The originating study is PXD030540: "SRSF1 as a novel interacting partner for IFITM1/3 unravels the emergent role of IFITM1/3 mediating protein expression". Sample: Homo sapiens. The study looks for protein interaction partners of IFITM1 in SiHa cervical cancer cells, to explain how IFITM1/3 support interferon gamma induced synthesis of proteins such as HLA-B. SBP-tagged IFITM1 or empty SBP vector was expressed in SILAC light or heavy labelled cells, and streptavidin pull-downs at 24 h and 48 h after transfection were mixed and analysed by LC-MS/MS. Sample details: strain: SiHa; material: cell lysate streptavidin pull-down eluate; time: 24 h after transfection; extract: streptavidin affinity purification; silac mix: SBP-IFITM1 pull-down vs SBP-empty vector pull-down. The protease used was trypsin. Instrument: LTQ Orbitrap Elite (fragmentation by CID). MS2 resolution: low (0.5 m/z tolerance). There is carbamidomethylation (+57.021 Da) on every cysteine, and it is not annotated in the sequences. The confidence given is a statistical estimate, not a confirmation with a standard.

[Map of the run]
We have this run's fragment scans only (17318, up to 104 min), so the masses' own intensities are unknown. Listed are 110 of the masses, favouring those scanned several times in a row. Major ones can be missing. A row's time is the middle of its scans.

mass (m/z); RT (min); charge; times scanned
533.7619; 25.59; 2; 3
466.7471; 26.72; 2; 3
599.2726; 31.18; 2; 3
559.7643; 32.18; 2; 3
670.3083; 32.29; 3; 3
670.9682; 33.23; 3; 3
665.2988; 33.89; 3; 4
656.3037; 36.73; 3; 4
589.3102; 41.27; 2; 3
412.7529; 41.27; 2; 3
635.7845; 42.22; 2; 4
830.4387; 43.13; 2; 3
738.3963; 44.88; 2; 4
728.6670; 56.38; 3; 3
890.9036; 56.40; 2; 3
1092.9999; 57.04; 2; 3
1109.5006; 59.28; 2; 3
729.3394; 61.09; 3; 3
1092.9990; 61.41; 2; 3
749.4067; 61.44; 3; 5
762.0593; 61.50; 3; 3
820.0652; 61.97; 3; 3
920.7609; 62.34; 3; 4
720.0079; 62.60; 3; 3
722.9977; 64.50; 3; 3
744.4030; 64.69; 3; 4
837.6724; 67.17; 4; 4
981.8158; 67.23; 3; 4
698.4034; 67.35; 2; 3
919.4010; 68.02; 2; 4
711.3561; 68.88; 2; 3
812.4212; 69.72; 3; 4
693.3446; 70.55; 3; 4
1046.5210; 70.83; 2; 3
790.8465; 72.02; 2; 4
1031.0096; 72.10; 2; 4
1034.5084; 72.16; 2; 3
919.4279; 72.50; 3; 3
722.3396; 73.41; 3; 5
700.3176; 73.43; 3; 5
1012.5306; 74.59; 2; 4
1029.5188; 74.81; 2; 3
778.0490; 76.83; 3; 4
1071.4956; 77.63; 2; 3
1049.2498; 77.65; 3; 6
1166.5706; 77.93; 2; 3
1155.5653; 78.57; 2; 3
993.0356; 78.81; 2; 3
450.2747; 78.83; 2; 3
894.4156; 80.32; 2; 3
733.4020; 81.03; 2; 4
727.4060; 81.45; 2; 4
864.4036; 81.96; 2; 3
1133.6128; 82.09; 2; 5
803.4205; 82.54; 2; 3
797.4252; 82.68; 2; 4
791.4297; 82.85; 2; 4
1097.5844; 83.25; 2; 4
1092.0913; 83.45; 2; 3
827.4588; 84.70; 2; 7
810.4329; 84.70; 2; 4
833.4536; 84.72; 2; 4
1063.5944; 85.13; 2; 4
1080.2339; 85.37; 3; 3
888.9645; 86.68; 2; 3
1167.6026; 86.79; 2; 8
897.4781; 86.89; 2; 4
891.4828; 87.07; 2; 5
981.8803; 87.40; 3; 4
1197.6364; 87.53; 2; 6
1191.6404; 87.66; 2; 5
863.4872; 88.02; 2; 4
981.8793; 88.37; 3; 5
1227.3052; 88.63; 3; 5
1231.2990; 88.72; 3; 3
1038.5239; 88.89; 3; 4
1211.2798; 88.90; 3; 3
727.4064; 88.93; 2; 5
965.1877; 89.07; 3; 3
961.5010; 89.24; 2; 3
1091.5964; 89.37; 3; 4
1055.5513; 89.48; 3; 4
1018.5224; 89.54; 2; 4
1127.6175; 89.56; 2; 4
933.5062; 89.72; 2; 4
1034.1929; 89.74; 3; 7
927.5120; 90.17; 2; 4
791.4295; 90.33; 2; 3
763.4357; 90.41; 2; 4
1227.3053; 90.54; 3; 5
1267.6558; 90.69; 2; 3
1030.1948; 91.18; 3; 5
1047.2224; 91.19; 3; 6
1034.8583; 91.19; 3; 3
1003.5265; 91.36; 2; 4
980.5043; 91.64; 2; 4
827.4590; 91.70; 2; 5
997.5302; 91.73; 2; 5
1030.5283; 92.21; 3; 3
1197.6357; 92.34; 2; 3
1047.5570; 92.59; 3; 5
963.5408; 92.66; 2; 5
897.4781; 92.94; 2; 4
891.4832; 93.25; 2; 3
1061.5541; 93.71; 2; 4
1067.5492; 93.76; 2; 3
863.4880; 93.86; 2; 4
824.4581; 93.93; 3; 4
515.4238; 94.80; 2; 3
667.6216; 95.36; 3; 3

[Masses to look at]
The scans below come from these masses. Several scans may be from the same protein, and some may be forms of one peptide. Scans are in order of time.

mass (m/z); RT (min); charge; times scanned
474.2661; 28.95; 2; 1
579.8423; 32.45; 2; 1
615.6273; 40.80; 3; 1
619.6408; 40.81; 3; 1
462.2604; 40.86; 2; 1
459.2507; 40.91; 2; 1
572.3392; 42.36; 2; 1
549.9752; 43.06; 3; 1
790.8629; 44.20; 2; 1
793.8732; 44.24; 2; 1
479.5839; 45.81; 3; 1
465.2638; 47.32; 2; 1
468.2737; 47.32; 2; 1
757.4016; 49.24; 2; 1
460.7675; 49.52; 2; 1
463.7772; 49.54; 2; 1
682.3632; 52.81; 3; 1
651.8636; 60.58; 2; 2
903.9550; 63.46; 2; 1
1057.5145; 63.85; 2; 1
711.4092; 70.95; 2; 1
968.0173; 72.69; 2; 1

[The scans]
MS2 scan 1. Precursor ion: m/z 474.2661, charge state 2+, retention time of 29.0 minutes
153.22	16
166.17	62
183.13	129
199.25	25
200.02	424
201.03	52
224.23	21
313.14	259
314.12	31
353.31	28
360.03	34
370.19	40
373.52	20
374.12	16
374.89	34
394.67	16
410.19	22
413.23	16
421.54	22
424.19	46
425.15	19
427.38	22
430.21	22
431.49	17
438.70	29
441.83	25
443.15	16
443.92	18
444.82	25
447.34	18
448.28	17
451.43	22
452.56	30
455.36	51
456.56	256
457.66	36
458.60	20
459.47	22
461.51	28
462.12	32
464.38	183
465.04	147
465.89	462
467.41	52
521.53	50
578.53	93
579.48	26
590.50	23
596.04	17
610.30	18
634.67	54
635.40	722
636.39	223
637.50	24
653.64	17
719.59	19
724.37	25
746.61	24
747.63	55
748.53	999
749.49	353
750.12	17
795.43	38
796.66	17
Proposed peptides:
  AQLGGPEAAK(+6.02) (prob. 99%)
Source protein: Heat shock protein beta-1 (HSPB1, P04792)
Fragment ions:
224.23: y2 +AK(+6.02)
424.19: y4 +EA
578.53: y6 +GP
635.40: y7 +G
748.53: y8 +L
200.02: b2 +AQ
313.14: b3 +L
370.19: b4 +G
427.38: b5 +G
724.37: b8 +PEA
795.43: b9 +A
183.13: b2-NH3
353.31: b4-NH3
410.19: b5-NH3
465.04: parent-H2O++
425.15: y4 13C
579.48: y6 13C
749.49: y8 13C

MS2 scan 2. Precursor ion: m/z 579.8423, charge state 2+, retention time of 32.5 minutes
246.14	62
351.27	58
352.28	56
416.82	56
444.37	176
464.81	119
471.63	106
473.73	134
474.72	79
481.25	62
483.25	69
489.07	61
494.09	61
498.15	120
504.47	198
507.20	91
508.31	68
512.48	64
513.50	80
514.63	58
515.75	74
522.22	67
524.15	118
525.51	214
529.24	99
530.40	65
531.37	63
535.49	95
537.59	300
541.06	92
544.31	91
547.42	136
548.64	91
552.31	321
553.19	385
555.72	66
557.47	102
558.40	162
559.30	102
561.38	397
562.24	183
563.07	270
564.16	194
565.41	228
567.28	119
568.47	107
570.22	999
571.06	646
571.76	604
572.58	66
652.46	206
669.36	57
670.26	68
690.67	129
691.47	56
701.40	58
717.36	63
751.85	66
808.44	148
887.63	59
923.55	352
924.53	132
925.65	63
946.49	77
Proposed peptides:
  TK(+6.02)DGVVEITGK(+6.02) (prob. 99%)
Source protein: Heat shock protein beta-1 (HSPB1, P04792)
Fragment ions:
553.19: y5
652.46: y6 +V
808.44: y8 +GV
923.55: y9 +D
529.24: y10++ +K(+6.02)
351.27: b3 +TK(+6.02)D
507.20: b5 +GV
717.36: b7-H2O
571.76: parent-NH3++
924.53: y9 13C

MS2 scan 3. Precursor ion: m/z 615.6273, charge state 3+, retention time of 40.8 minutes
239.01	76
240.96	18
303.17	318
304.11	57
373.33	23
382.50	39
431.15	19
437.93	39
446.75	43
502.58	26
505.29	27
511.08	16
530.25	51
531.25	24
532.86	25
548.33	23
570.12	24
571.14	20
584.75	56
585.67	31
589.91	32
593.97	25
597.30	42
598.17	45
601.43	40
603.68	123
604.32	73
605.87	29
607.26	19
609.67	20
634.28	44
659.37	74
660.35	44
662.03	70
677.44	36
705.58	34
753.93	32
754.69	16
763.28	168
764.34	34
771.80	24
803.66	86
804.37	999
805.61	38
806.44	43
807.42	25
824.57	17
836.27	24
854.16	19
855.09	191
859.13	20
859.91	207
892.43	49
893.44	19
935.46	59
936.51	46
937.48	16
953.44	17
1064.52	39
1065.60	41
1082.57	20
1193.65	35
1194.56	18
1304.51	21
Proposed peptides:
  HTPLVEFEEEESDKR (prob. 99%)
Source protein: Methylcrotonoyl-CoA carboxylase subunit alpha, mitochondrial (MCCC1, Q96RQ3)
Fragment ions:
303.17: y2 +KR
505.29: y4 +SD
634.28: y5 +E
763.28: y6 +E
892.43: y7 +E
446.75: y7++
584.75: y9++ +FE
804.37: y13++
239.01: b2 +HT
548.33: b5 +PLV
677.44: b6 +E
953.44: b8 +FE
1082.57: b9 +E
771.80: b13++
530.25: b5-H2O
659.37: b6-H2O
935.46: b8-H2O
531.25: b5-H2O 13C
764.34: y6 13C
893.44: y7 13C

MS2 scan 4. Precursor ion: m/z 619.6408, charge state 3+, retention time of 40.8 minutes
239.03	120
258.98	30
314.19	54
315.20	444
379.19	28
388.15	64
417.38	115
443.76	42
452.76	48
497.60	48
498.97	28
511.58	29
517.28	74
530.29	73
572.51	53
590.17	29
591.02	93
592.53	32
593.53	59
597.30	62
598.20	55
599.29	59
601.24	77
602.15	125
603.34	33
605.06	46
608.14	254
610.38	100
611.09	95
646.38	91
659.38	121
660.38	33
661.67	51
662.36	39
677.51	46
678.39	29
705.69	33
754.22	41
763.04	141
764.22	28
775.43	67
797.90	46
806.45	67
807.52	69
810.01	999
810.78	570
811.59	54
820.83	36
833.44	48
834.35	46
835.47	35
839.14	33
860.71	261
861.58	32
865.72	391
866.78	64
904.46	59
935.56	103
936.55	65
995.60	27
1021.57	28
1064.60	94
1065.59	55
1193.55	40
Relative to scan 3, this peptide measures about 12.04 Da heavier. Shared peaks include scan 3's b2. Shifted by that mass, divided by the ion's charge: scan 3's y2 to 315.20, y5 to 646.38, y6 to 775.43, y7 to 904.46, y7++ to 452.76.
Proposed peptides:
  HTPLVEFEEEESDK(+6.02)R(+6.02) (prob. 99%)
Source protein: Methylcrotonoyl-CoA carboxylase subunit alpha, mitochondrial (MCCC1, Q96RQ3)
Fragment ions:
315.20: y2 +K(+6.02)R(+6.02)
646.38: y5 +ESD
775.43: y6 +E
904.46: y7 +E
452.76: y7++
591.02: y9++ +FE
810.01: y13++
860.71: y14++ +T
239.03: b2 +HT
530.29: b5-H2O
659.38: b6-H2O
1193.55: b10-H2O
763.04: b13-H2O++
660.38: b6-H2O 13C

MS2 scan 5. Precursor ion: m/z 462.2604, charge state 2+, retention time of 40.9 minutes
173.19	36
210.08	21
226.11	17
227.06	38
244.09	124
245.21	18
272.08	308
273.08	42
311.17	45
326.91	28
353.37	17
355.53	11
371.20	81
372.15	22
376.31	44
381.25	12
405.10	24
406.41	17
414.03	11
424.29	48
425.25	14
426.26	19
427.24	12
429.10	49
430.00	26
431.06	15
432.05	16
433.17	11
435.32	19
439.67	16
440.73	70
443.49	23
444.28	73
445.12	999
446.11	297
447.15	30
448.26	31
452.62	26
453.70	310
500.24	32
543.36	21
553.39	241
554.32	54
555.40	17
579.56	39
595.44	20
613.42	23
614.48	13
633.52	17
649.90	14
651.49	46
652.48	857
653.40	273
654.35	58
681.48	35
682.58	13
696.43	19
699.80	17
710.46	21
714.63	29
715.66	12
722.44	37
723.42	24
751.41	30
Relative to scan 2, the neutral mass is about 235.16 Da lighter. Recurring here: that scan's y5 and y6. Moved by the same mass: scan 2's b5 to 272.08 (b3 here).
Proposed peptides:
  DGVVEITGK(+6.02) (prob. 99%)
Source protein: Heat shock protein beta-1 (HSPB1, P04792)
Fragment ions:
210.08: y2 +GK(+6.02)
311.17: y3 +T
424.29: y4 +I
553.39: y5 +E
652.48: y6 +V
751.41: y7 +V
173.19: b2 +DG
272.08: b3 +V
371.20: b4 +V
500.24: b5 +E
613.42: b6 +I
244.09: a3
453.70: parent-H2O++
372.15: b4 13C
425.25: y4 13C
554.32: y5 13C
653.40: y6 13C

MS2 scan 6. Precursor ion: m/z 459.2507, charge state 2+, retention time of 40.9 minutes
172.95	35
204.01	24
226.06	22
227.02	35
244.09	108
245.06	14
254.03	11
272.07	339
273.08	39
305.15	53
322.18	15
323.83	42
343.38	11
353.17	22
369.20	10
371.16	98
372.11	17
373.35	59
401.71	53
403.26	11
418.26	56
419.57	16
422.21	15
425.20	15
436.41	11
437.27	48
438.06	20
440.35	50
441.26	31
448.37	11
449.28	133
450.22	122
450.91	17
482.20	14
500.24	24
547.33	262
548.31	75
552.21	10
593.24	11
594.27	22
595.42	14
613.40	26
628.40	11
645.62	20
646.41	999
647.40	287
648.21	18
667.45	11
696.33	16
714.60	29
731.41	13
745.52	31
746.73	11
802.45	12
Compared with scan 5, the neutral mass is about 6.02 Da lighter. The peaks in common include that scan's b2, b3, b4, b5 and b6. Moved by the same mass: scan 5's y2 to 204.01, y3 to 305.15, y4 to 418.26, y5 to 547.33, y6 to 646.41.
Proposed peptides:
  DGVVEITGK (prob. 99%)
Source protein: Heat shock protein beta-1 (HSPB1, P04792)
Fragment ions:
204.01: y2 +GK
305.15: y3 +T
418.26: y4 +I
547.33: y5 +E
646.41: y6 +V
323.83: y6++
745.52: y7 +V
373.35: y7++
401.71: y8++ +G
172.95: b2 +DG
272.07: b3 +V
371.16: b4 +V
500.24: b5 +E
613.40: b6 +I
353.17: b4-H2O
244.09: a3
372.11: b4 13C
548.31: y5 13C
647.40: y6 13C

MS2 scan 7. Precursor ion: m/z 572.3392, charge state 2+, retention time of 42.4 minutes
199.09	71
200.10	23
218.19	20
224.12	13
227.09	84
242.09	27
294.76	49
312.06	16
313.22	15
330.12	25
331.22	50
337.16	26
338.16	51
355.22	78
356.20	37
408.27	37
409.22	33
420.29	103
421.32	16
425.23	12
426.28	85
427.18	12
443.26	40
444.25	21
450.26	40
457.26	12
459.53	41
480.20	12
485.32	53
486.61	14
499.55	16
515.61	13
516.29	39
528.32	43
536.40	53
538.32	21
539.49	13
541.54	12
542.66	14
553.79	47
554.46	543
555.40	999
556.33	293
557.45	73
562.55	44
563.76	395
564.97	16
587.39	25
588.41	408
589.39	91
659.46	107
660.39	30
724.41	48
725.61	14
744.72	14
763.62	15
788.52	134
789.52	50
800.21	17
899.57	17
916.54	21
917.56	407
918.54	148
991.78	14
Proposed peptides:
  IIEEAPAPGIK(+6.02) (prob. 99%)
Source protein: Methylcrotonoyl-CoA carboxylase subunit alpha, mitochondrial (MCCC1, Q96RQ3)
Fragment ions:
420.29: y4
588.41: y6 +PA
294.76: y6++
659.46: y7 +A
788.52: y8 +E
917.56: y9 +E
227.09: b2 +II
356.20: b3 +E
485.32: b4 +E
556.33: b5 +A
724.41: b7 +PA
338.16: b3-H2O
538.32: b5-H2O
528.32: a5
563.76: parent-H2O++
421.32: y4 13C
557.45: b5 13C
589.39: y6 13C
660.39: y7 13C
789.52: y8 13C
918.54: y9 13C

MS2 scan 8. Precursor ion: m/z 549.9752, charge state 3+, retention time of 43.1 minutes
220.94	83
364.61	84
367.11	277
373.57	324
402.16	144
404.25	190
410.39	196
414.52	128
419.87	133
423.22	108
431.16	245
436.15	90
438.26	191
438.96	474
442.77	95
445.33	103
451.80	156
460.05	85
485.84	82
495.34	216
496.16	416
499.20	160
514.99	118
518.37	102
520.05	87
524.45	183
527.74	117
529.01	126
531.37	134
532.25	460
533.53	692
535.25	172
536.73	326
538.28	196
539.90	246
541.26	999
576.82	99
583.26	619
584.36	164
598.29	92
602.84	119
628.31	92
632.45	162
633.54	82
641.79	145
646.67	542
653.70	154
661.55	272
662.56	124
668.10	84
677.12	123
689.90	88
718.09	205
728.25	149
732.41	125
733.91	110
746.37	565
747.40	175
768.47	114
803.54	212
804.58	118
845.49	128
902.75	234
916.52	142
Proposed peptides:
  K(+6.02)LGVQTVAVYSEADR(+6.02) (prob. 99%)
Source protein: Methylcrotonoyl-CoA carboxylase subunit alpha, mitochondrial (MCCC1, Q96RQ3)
Fragment ions:
367.11: y3 +ADR(+6.02)
496.16: y4 +E
583.26: y5 +S
746.37: y6 +Y
373.57: y6++
845.49: y7 +V
423.22: y7++
916.52: y8 +A
404.25: b4
532.25: b5 +Q
732.41: b7 +TV
803.54: b8 +A
402.16: b8++
451.80: b9++ +V
533.53: b10++ +Y
576.82: b11++ +S
677.12: b13++ +EA
728.25: y6-H2O
584.36: y5 13C
747.40: y6 13C
804.58: b8 13C

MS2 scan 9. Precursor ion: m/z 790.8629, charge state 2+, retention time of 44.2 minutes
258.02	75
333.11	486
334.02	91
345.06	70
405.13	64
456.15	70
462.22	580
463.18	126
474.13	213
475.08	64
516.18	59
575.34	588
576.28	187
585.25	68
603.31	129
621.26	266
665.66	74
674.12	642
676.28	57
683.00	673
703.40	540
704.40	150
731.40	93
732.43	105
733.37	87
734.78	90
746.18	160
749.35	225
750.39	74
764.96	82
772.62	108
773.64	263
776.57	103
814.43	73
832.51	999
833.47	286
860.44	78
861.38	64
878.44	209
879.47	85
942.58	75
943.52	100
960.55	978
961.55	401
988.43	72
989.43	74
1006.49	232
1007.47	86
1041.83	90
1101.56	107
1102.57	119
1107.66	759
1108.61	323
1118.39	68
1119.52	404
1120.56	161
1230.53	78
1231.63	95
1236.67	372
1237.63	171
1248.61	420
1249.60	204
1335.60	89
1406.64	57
Proposed peptides:
  SEQEFQEQLESAR (prob. 99%)
Source protein: Methylcrotonoyl-CoA carboxylase subunit alpha, mitochondrial (MCCC1, Q96RQ3)
Fragment ions:
333.11: y3 +SAR
462.22: y4 +E
575.34: y5 +L
703.40: y6 +Q
832.51: y7 +E
960.55: y8 +Q
1107.66: y9 +F
1236.67: y10 +E
683.00: y11++ +Q
345.06: b3 +SEQ
474.13: b4 +E
621.26: b5 +F
749.35: b6 +Q
878.44: b7 +E
1006.49: b8 +Q
1119.52: b9 +L
1248.61: b10 +E
1335.60: b11 +S
1406.64: b12 +A
814.43: y7-H2O
942.58: y8-H2O
943.52: y8-NH3
456.15: b4-H2O
603.31: b5-H2O
731.40: b6-H2O
860.44: b7-H2O
988.43: b8-H2O
989.43: b8-NH3
1101.56: b9-H2O
1102.57: b9-NH3
1230.53: b10-H2O
1231.63: b10-NH3
463.18: y4 13C
475.08: b4 13C
576.28: y5 13C
704.40: y6 13C
750.39: b6 13C
833.47: y7 13C
879.47: b7 13C
961.55: y8 13C
1007.47: b8 13C
1108.61: y9 13C
1120.56: b9 13C
1237.63: y10 13C
1249.60: b10 13C

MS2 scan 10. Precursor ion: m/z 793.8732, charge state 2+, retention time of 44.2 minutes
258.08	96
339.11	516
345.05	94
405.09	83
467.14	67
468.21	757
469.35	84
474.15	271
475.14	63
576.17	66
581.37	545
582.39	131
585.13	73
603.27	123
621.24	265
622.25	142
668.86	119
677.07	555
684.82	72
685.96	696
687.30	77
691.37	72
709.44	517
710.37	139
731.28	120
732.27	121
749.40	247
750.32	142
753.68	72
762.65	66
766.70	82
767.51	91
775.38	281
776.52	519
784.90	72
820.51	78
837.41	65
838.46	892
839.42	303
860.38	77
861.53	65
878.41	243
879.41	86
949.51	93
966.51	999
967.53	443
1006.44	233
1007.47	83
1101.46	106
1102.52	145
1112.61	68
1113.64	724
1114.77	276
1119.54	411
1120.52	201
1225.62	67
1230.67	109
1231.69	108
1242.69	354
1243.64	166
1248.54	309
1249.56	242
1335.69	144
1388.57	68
Relative to scan 9, this peptide measures about 6.02 Da heavier. Shared peaks include that scan's b4, b5, b6, b7, b8, b9, b10 and b11. Shifted by that mass: that scan's y3 to 339.11, y4 to 468.21, y5 to 581.37, y6 to 709.44, y7 to 838.46.
Proposed peptides:
  SEQEFQEQLESAR(+6.02) (prob. 99%)
Source protein: Methylcrotonoyl-CoA carboxylase subunit alpha, mitochondrial (MCCC1, Q96RQ3)
Fragment ions:
339.11: y3 +SAR(+6.02)
468.21: y4 +E
581.37: y5 +L
709.44: y6 +Q
838.46: y7 +E
966.51: y8 +Q
1113.64: y9 +F
1242.69: y10 +E
685.96: y11++ +Q
345.05: b3 +SEQ
474.15: b4 +E
621.24: b5 +F
749.40: b6 +Q
878.41: b7 +E
1006.44: b8 +Q
1119.54: b9 +L
1248.54: b10 +E
1335.69: b11 +S
691.37: y6-H2O
820.51: y7-H2O
949.51: y8-NH3
1225.62: y10-NH3
603.27: b5-H2O
731.28: b6-H2O
732.27: b6-NH3
860.38: b7-H2O
1101.46: b9-H2O
1102.52: b9-NH3
1388.57: b12-H2O
784.90: parent-H2O++
469.35: y4 13C
475.14: b4 13C
582.39: y5 13C
622.25: b5 13C
710.37: y6 13C
750.32: b6 13C
839.42: y7 13C
879.41: b7 13C
967.53: y8 13C
1007.47: b8 13C
1114.77: y9 13C
1120.52: b9 13C
1243.64: y10 13C
1249.56: b10 13C

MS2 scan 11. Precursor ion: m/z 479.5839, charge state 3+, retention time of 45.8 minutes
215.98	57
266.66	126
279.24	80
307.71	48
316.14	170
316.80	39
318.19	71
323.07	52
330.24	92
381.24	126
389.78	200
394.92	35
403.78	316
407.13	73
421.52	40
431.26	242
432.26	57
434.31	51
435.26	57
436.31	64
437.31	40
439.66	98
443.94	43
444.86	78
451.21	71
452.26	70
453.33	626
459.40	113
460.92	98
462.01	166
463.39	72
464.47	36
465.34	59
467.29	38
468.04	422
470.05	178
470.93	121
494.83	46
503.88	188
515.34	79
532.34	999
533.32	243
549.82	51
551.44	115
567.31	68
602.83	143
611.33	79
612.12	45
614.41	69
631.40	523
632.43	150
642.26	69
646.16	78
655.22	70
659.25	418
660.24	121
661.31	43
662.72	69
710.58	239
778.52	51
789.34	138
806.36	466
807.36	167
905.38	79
Proposed peptides:
  NTAWVSFDGRKR (prob. 70%)
Source protein: NAD kinase (NADK, O95544), if the peptide is right
Fragment ions:
459.40: y3 +RKR
631.40: y5 +DG
778.52: y6 +F
389.78: y6++
611.33: y10++
215.98: b2 +NT
659.25: b6
330.24: b6++
806.36: b7 +F
403.78: b7++
632.43: y5 13C
660.24: b6 13C
807.36: b7 13C

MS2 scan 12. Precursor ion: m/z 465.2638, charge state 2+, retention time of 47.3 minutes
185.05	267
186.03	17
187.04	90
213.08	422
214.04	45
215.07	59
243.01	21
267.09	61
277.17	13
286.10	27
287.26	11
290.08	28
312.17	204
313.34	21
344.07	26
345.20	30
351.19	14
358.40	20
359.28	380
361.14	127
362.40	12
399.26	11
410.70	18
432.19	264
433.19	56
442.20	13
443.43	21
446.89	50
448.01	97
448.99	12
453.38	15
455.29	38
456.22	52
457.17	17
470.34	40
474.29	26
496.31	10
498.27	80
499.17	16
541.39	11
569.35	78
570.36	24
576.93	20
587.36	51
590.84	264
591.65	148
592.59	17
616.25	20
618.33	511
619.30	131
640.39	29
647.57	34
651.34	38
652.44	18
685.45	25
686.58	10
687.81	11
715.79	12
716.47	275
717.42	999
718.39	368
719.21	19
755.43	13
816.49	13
Proposed peptides:
  LVVWAADR (prob. 99%)
Source protein: Methylcrotonoyl-CoA carboxylase subunit alpha, mitochondrial (MCCC1, Q96RQ3)
Fragment ions:
290.08: y2 +DR
361.14: y3 +A
432.19: y4 +A
618.33: y5 +W
717.42: y6 +V
359.28: y6++
213.08: b2 +LV
312.17: b3 +V
498.27: b4 +W
569.35: b5 +A
640.39: b6 +A
344.07: y3-NH3
185.05: a2
470.34: a4
456.22: parent-H2O++
433.19: y4 13C
499.17: b4 13C
570.36: b5 13C
619.30: y5 13C
718.39: y6 13C

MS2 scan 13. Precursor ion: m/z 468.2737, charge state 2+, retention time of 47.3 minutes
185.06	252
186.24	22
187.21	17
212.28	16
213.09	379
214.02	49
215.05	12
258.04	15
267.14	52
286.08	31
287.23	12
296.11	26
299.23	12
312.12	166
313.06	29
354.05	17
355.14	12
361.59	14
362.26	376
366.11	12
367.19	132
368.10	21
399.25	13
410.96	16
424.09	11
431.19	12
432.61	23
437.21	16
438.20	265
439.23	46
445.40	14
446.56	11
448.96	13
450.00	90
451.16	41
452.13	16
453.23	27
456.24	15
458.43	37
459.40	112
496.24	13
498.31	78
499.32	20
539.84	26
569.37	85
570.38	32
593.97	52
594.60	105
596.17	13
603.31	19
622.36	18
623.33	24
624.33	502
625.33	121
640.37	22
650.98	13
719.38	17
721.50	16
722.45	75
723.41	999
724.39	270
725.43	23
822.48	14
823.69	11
Compared with scan 12, this peptide measures about 6.02 Da heavier. Recurring here: scan 12's b2, b3, b4, b5 and b6. Shifted by that mass: scan 12's y2 to 296.11, y3 to 367.19, y4 to 438.20, y5 to 624.33, y6 to 723.41.
Proposed peptides:
  LVVWAADR(+6.02) (prob. 99%)
Source protein: Methylcrotonoyl-CoA carboxylase subunit alpha, mitochondrial (MCCC1, Q96RQ3)
Fragment ions:
296.11: y2 +DR(+6.02)
367.19: y3 +A
438.20: y4 +A
624.33: y5 +W
723.41: y6 +V
362.26: y6++
213.09: b2 +LV
312.12: b3 +V
498.31: b4 +W
569.37: b5 +A
640.37: b6 +A
623.33: b6-NH3
185.06: a2
459.40: parent-H2O++
368.10: y3 13C
439.23: y4 13C
499.32: b4 13C
570.38: b5 13C
625.33: y5 13C
724.39: y6 13C

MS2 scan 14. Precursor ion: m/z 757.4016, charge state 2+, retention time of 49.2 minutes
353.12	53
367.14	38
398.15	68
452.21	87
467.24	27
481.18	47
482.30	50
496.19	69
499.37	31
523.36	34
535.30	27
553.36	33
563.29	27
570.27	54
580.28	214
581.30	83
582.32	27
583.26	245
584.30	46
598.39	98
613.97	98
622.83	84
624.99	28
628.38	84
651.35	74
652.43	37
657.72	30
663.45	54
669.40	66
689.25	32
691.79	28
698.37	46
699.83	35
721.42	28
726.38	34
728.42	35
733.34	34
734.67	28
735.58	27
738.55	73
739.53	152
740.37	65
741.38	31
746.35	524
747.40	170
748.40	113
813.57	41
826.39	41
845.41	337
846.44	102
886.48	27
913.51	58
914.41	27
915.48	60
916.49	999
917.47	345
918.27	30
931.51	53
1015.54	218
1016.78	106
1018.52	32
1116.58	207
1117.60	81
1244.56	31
Relative to scan 8, the neutral mass is about 134.12 Da lighter. Shared peaks include scan 8's y3, y4, y5, y6, y7 and y8. Shifted by that mass: that scan's b7 to 598.39 (b6 here), b8 to 669.40 (b7 here).
Proposed peptides:
  LGVQTVAVYSEADR(+6.02) (prob. 99%)
Source protein: Methylcrotonoyl-CoA carboxylase subunit alpha, mitochondrial (MCCC1, Q96RQ3)
Fragment ions:
367.14: y3 +ADR(+6.02)
496.19: y4 +E
583.26: y5 +S
746.35: y6 +Y
845.41: y7 +V
916.49: y8 +A
1015.54: y9 +V
1116.58: y10 +T
1244.56: y11 +Q
622.83: y11++
499.37: b5
598.39: b6 +V
669.40: b7 +A
931.51: b9 +VY
1018.52: b10 +S
728.42: y6-H2O
613.97: y11-H2O++
482.30: b5-NH3
580.28: b6-H2O
651.35: b7-H2O
913.51: b9-H2O
570.27: a6
584.30: y5 13C
747.40: y6 13C
846.44: y7 13C
917.47: y8 13C
1117.60: y10 13C

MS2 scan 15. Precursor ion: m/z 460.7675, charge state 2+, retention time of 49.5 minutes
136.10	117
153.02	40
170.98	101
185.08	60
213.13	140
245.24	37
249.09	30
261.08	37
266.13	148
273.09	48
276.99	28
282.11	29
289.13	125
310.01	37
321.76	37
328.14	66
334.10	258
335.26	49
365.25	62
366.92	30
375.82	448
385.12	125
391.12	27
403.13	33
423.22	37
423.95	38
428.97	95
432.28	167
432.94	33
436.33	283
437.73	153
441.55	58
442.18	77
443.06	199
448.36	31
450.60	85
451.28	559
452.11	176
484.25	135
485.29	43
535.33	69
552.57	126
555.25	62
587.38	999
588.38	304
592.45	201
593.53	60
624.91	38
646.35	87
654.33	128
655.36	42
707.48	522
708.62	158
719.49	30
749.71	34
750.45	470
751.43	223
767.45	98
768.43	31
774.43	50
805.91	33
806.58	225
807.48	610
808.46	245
Proposed peptides:
  IGYPVMIK (prob. 99%)
Source protein: Methylcrotonoyl-CoA carboxylase subunit alpha, mitochondrial (MCCC1, Q96RQ3) (or a close relative)
Fragment ions:
391.12: y3 +MIK
587.38: y5 +PV
750.45: y6 +Y
375.82: y6++
807.48: y7 +G
170.98: b2 +IG
334.10: b3 +Y
774.43: b7
153.02: b2-H2O
451.28: parent-H2O++
136.10: immonium Y
588.38: y5 13C
751.43: y6 13C
808.46: y7 13C

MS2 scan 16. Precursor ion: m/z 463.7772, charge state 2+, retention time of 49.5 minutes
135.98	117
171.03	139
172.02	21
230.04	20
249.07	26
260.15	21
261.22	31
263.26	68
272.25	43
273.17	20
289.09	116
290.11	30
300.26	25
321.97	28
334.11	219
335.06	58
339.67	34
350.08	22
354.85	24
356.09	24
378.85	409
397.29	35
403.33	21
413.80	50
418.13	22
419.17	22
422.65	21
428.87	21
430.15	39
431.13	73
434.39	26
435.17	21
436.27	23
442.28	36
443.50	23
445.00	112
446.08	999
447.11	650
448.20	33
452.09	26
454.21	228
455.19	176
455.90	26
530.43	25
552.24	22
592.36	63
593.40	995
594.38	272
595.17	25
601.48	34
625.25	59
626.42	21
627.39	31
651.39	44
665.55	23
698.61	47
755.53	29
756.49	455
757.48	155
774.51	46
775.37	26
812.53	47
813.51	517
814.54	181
Compared with scan 15, this peptide measures about 6.02 Da heavier. The peaks in common include that scan's b2, b3 and b7. Shifted by that mass, divided by the ion's charge: that scan's y3 to 397.29, y5 to 593.40, y6 to 756.49, y6++ to 378.85, y7 to 813.51.
Proposed peptides:
  IGYPVMIK(+6.02) (prob. 99%)
Source protein: Methylcrotonoyl-CoA carboxylase subunit alpha, mitochondrial (MCCC1, Q96RQ3) (or a close relative)
Fragment ions:
397.29: y3 +MIK(+6.02)
593.40: y5 +PV
756.49: y6 +Y
378.85: y6++
813.51: y7 +G
171.03: b2 +IG
334.11: b3 +Y
431.13: b4 +P
530.43: b5 +V
774.51: b7 +MI
135.98: immonium Y
594.38: y5 13C
757.48: y6 13C
775.37: b7 13C
814.54: y7 13C

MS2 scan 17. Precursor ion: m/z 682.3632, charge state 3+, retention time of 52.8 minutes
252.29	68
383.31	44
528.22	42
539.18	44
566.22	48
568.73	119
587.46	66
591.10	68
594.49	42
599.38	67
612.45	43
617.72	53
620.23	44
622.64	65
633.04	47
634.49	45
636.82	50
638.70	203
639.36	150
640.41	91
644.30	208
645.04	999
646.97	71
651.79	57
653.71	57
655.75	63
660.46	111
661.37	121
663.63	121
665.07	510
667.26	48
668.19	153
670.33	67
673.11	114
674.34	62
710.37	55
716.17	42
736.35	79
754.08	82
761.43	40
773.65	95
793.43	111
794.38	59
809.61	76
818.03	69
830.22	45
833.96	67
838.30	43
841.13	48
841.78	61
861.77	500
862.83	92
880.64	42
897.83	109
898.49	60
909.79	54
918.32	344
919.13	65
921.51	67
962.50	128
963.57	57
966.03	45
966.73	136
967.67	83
Proposed peptides:
  IPLSQEEITLQGHAFEAR(+6.02) (prob. 99%)
Source protein: Methylcrotonoyl-CoA carboxylase subunit alpha, mitochondrial (MCCC1, Q96RQ3)
Fragment ions:
252.29: y2 +AR(+6.02)
528.22: y4 +FE
599.38: y5 +A
736.35: y6 +H
793.43: y7 +G
921.51: y8 +Q
754.08: y13++
818.03: y14++ +Q
861.77: y15++ +S
918.32: y16++ +L
966.73: y17++ +P
645.04: y17+++
539.18: b5
668.19: b6 +E
897.83: b16++
568.73: y10++ or y15-H2O+++
794.38: y7 13C

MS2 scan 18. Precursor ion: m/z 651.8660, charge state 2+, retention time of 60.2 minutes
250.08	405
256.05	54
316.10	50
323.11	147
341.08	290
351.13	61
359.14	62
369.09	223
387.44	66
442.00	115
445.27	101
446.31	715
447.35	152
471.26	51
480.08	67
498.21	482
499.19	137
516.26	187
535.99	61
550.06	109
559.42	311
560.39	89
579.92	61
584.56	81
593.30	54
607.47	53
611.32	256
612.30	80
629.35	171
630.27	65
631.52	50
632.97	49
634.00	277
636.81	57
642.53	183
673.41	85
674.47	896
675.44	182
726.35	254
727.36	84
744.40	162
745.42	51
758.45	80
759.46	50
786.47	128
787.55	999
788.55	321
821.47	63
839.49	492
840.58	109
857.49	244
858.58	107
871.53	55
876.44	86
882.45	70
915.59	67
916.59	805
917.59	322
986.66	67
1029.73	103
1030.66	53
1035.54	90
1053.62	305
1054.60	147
Proposed peptides:
  EGSIEIDIPVPK(+6.02) (prob. 99%)
Source protein: Methylcrotonoyl-CoA carboxylase subunit alpha, mitochondrial (MCCC1, Q96RQ3)
Fragment ions:
250.08: y2 +PK(+6.02)
446.31: y4 +PV
559.42: y5 +I
674.47: y6 +D
787.55: y7 +I
916.59: y8 +E
1029.73: y9 +I
516.26: b5
629.35: b6 +I
744.40: b7 +D
857.49: b8 +I
1053.62: b10 +PV
550.06: y10-H2O++
256.05: b3-H2O
498.21: b5-H2O
611.32: b6-H2O
726.35: b7-H2O
839.49: b8-H2O
1035.54: b10-H2O
359.14: a4
447.35: y4 13C
499.19: b5-H2O 13C
560.39: y5 13C
612.30: b6-H2O 13C
630.27: b6 13C
675.44: y6 13C
727.36: b7-H2O 13C
745.42: b7 13C
788.55: y7 13C
840.58: b8-H2O 13C
858.58: b8 13C
917.59: y8 13C
1030.66: y9 13C
1054.60: b10 13C

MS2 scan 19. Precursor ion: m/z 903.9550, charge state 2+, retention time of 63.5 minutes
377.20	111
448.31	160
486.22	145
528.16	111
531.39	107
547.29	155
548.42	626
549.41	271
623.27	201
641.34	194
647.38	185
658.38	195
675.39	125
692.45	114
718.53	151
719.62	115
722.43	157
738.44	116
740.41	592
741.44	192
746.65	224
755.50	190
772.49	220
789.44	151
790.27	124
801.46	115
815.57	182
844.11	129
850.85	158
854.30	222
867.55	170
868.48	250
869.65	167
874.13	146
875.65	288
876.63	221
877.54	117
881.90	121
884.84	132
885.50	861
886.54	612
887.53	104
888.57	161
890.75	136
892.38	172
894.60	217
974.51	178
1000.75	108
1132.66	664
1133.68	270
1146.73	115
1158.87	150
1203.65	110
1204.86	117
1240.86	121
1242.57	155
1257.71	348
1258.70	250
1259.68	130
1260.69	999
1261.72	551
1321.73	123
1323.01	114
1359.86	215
Proposed peptides:
  AVNYVGAGTVEFIMDSK(+6.02) (prob. 99%)
Source protein: Methylcrotonoyl-CoA carboxylase subunit alpha, mitochondrial (MCCC1, Q96RQ3)
Fragment ions:
486.22: y4
746.65: y6 +FI
875.65: y7 +E
974.51: y8 +V
1132.66: y10 +GT
1203.65: y11 +A
1260.69: y12 +G
1359.86: y13 +V
448.31: b4
547.29: b5 +V
675.39: b7 +GA
1321.73: b13
658.38: b7-NH3
815.57: b9-H2O
1133.68: y10 13C
1261.72: y12 13C

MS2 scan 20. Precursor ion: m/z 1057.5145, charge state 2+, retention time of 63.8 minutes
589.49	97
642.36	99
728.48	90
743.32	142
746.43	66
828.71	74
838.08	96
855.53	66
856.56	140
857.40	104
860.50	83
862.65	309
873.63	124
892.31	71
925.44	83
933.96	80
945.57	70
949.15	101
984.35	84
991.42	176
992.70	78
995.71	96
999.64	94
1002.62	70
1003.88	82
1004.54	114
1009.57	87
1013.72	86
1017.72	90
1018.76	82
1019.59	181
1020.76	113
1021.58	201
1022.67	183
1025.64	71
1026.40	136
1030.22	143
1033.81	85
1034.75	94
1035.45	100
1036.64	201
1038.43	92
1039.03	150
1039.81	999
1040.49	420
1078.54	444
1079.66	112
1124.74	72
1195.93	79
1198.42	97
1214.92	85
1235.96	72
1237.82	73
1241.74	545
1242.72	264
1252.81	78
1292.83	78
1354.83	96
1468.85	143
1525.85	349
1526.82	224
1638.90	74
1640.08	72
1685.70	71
Proposed peptides:
  TFQVLGNLYSEGDCTYLK(+6.02) (prob. 99%)
Source protein: Methylcrotonoyl-CoA carboxylase subunit alpha, mitochondrial (MCCC1, Q96RQ3)
Fragment ions:
862.65: y7
991.42: y8 +E
1078.54: y9 +S
1241.74: y10 +Y
1354.83: y11 +L
1468.85: y12 +N
1525.85: y13 +G
1638.90: y14 +L
589.49: b5
873.63: b8 +GNL
1036.64: b9 +Y
1252.81: b11 +SE
1685.70: b15
743.32: b7-NH3
855.53: b8-H2O
856.56: b8-NH3
1019.59: b9-NH3
1292.83: b12-NH3
1020.76: b9-NH3 13C
1079.66: y9 13C
1242.72: y10 13C
1526.82: y13 13C
1640.08: y14 13C

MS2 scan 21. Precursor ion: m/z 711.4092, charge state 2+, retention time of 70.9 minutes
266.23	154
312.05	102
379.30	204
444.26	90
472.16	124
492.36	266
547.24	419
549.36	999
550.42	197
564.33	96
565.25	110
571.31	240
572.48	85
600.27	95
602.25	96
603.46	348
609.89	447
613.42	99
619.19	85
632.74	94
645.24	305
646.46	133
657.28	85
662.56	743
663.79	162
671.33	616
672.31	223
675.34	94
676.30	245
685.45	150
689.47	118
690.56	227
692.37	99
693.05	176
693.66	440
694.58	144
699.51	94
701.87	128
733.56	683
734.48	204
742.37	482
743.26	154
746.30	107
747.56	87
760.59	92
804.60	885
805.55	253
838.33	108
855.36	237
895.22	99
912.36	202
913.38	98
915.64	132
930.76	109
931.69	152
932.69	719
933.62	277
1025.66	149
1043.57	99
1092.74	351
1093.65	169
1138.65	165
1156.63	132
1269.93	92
Proposed peptides:
  ESLCQAALGLILK(+6.02) (prob. 99%)
Source protein: Methylcrotonoyl-CoA carboxylase subunit alpha, mitochondrial (MCCC1, Q96RQ3)
Fragment ions:
266.23: y2 +LK(+6.02)
379.30: y3 +I
492.36: y4 +L
549.36: y5 +G
662.56: y6 +L
733.56: y7 +A
804.60: y8 +A
932.69: y9 +Q
1092.74: y10 +C
547.24: y10++
603.46: y11++ +L
689.47: b6
1043.57: b10
1156.63: b11 +I
915.64: y9-NH3
472.16: b4-H2O
600.27: b5-H2O
671.33: b6-H2O
742.37: b7-H2O
855.36: b8-H2O
912.36: b9-H2O
1138.65: b11-H2O
550.42: y5 13C
734.48: y7 13C
743.26: b7-H2O 13C
805.55: y8 13C
913.38: b9-H2O 13C
933.62: y9 13C
1093.65: y10 13C

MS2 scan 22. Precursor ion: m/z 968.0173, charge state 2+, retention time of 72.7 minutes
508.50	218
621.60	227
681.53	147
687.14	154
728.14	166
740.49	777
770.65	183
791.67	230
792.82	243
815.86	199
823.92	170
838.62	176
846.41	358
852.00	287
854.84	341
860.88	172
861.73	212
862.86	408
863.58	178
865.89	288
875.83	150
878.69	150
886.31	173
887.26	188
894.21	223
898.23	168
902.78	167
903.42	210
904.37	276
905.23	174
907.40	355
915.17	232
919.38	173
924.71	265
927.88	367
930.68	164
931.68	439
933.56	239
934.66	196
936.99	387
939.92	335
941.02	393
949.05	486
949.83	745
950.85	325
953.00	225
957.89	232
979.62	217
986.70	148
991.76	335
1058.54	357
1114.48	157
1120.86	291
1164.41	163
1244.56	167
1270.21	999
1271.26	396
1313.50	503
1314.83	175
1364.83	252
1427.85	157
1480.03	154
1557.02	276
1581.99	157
Proposed peptides:
  LLQTDDEEEAGLLELLK(+6.02) (prob. 99%)
Source protein: Exportin-2 (CSE1L, P55060)
Fragment ions:
508.50: y4
621.60: y5 +L
791.67: y7 +GL
862.86: y8 +A
991.76: y9 +E
1120.86: y10 +E
1364.83: y12 +DE
1480.03: y13 +D
740.49: y13++
1314.83: b12
1427.85: b13 +L
1557.02: b14 +E

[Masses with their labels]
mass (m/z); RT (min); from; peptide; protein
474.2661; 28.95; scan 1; AQLGGPEAAK(+6.02); HSPB1
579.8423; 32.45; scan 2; TK(+6.02)DGVVEITGK(+6.02); HSPB1
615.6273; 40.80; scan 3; HTPLVEFEEEESDKR; MCCC1
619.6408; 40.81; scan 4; HTPLVEFEEEESDK(+6.02)R(+6.02); MCCC1
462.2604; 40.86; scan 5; DGVVEITGK(+6.02); HSPB1
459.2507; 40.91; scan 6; DGVVEITGK; HSPB1
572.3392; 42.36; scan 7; IIEEAPAPGIK(+6.02); MCCC1
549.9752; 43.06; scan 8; K(+6.02)LGVQTVAVYSEADR(+6.02); MCCC1
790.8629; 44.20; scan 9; SEQEFQEQLESAR; MCCC1
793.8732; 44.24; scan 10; SEQEFQEQLESAR(+6.02); MCCC1
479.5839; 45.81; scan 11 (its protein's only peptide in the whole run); NTAWVSFDGRKR (uncertain); NADK, if the peptide is right (rests on one peptide)
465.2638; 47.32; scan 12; LVVWAADR; MCCC1
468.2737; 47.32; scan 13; LVVWAADR(+6.02); MCCC1
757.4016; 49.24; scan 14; LGVQTVAVYSEADR(+6.02); MCCC1
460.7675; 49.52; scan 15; IGYPVMIK; MCCC1 (or a close relative)
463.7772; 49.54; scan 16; IGYPVMIK(+6.02); MCCC1 (or a close relative)
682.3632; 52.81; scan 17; IPLSQEEITLQGHAFEAR(+6.02); MCCC1
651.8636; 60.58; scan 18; EGSIEIDIPVPK(+6.02); MCCC1
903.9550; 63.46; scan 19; AVNYVGAGTVEFIMDSK(+6.02); MCCC1
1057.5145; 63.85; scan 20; TFQVLGNLYSEGDCTYLK(+6.02); MCCC1
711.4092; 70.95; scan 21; ESLCQAALGLILK(+6.02); MCCC1
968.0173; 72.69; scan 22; LLQTDDEEEAGLLELLK(+6.02); CSE1L

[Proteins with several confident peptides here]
- Scans 1, 2, 5 and 6: 3 peptides of Heat shock protein beta-1 (HSPB1, P04792). These scans cover residues 113-123 and 189-198 of its 205 residues.
- Scans 3, 4, 7, 8, 9, 10, 12, 13, 14, 15, 16, 17, 18, 19, 20 and 21: 12 peptides of Methylcrotonoyl-CoA carboxylase subunit alpha, mitochondrial (MCCC1, Q96RQ3). These scans cover residues 70-84, 198-205, 220-232, 285-295, 312-328, 368-385, 437-444, 506-518, 582-599, 624-635 and 708-722 of its 725 residues. 1 of the peptides could also come from a close relative.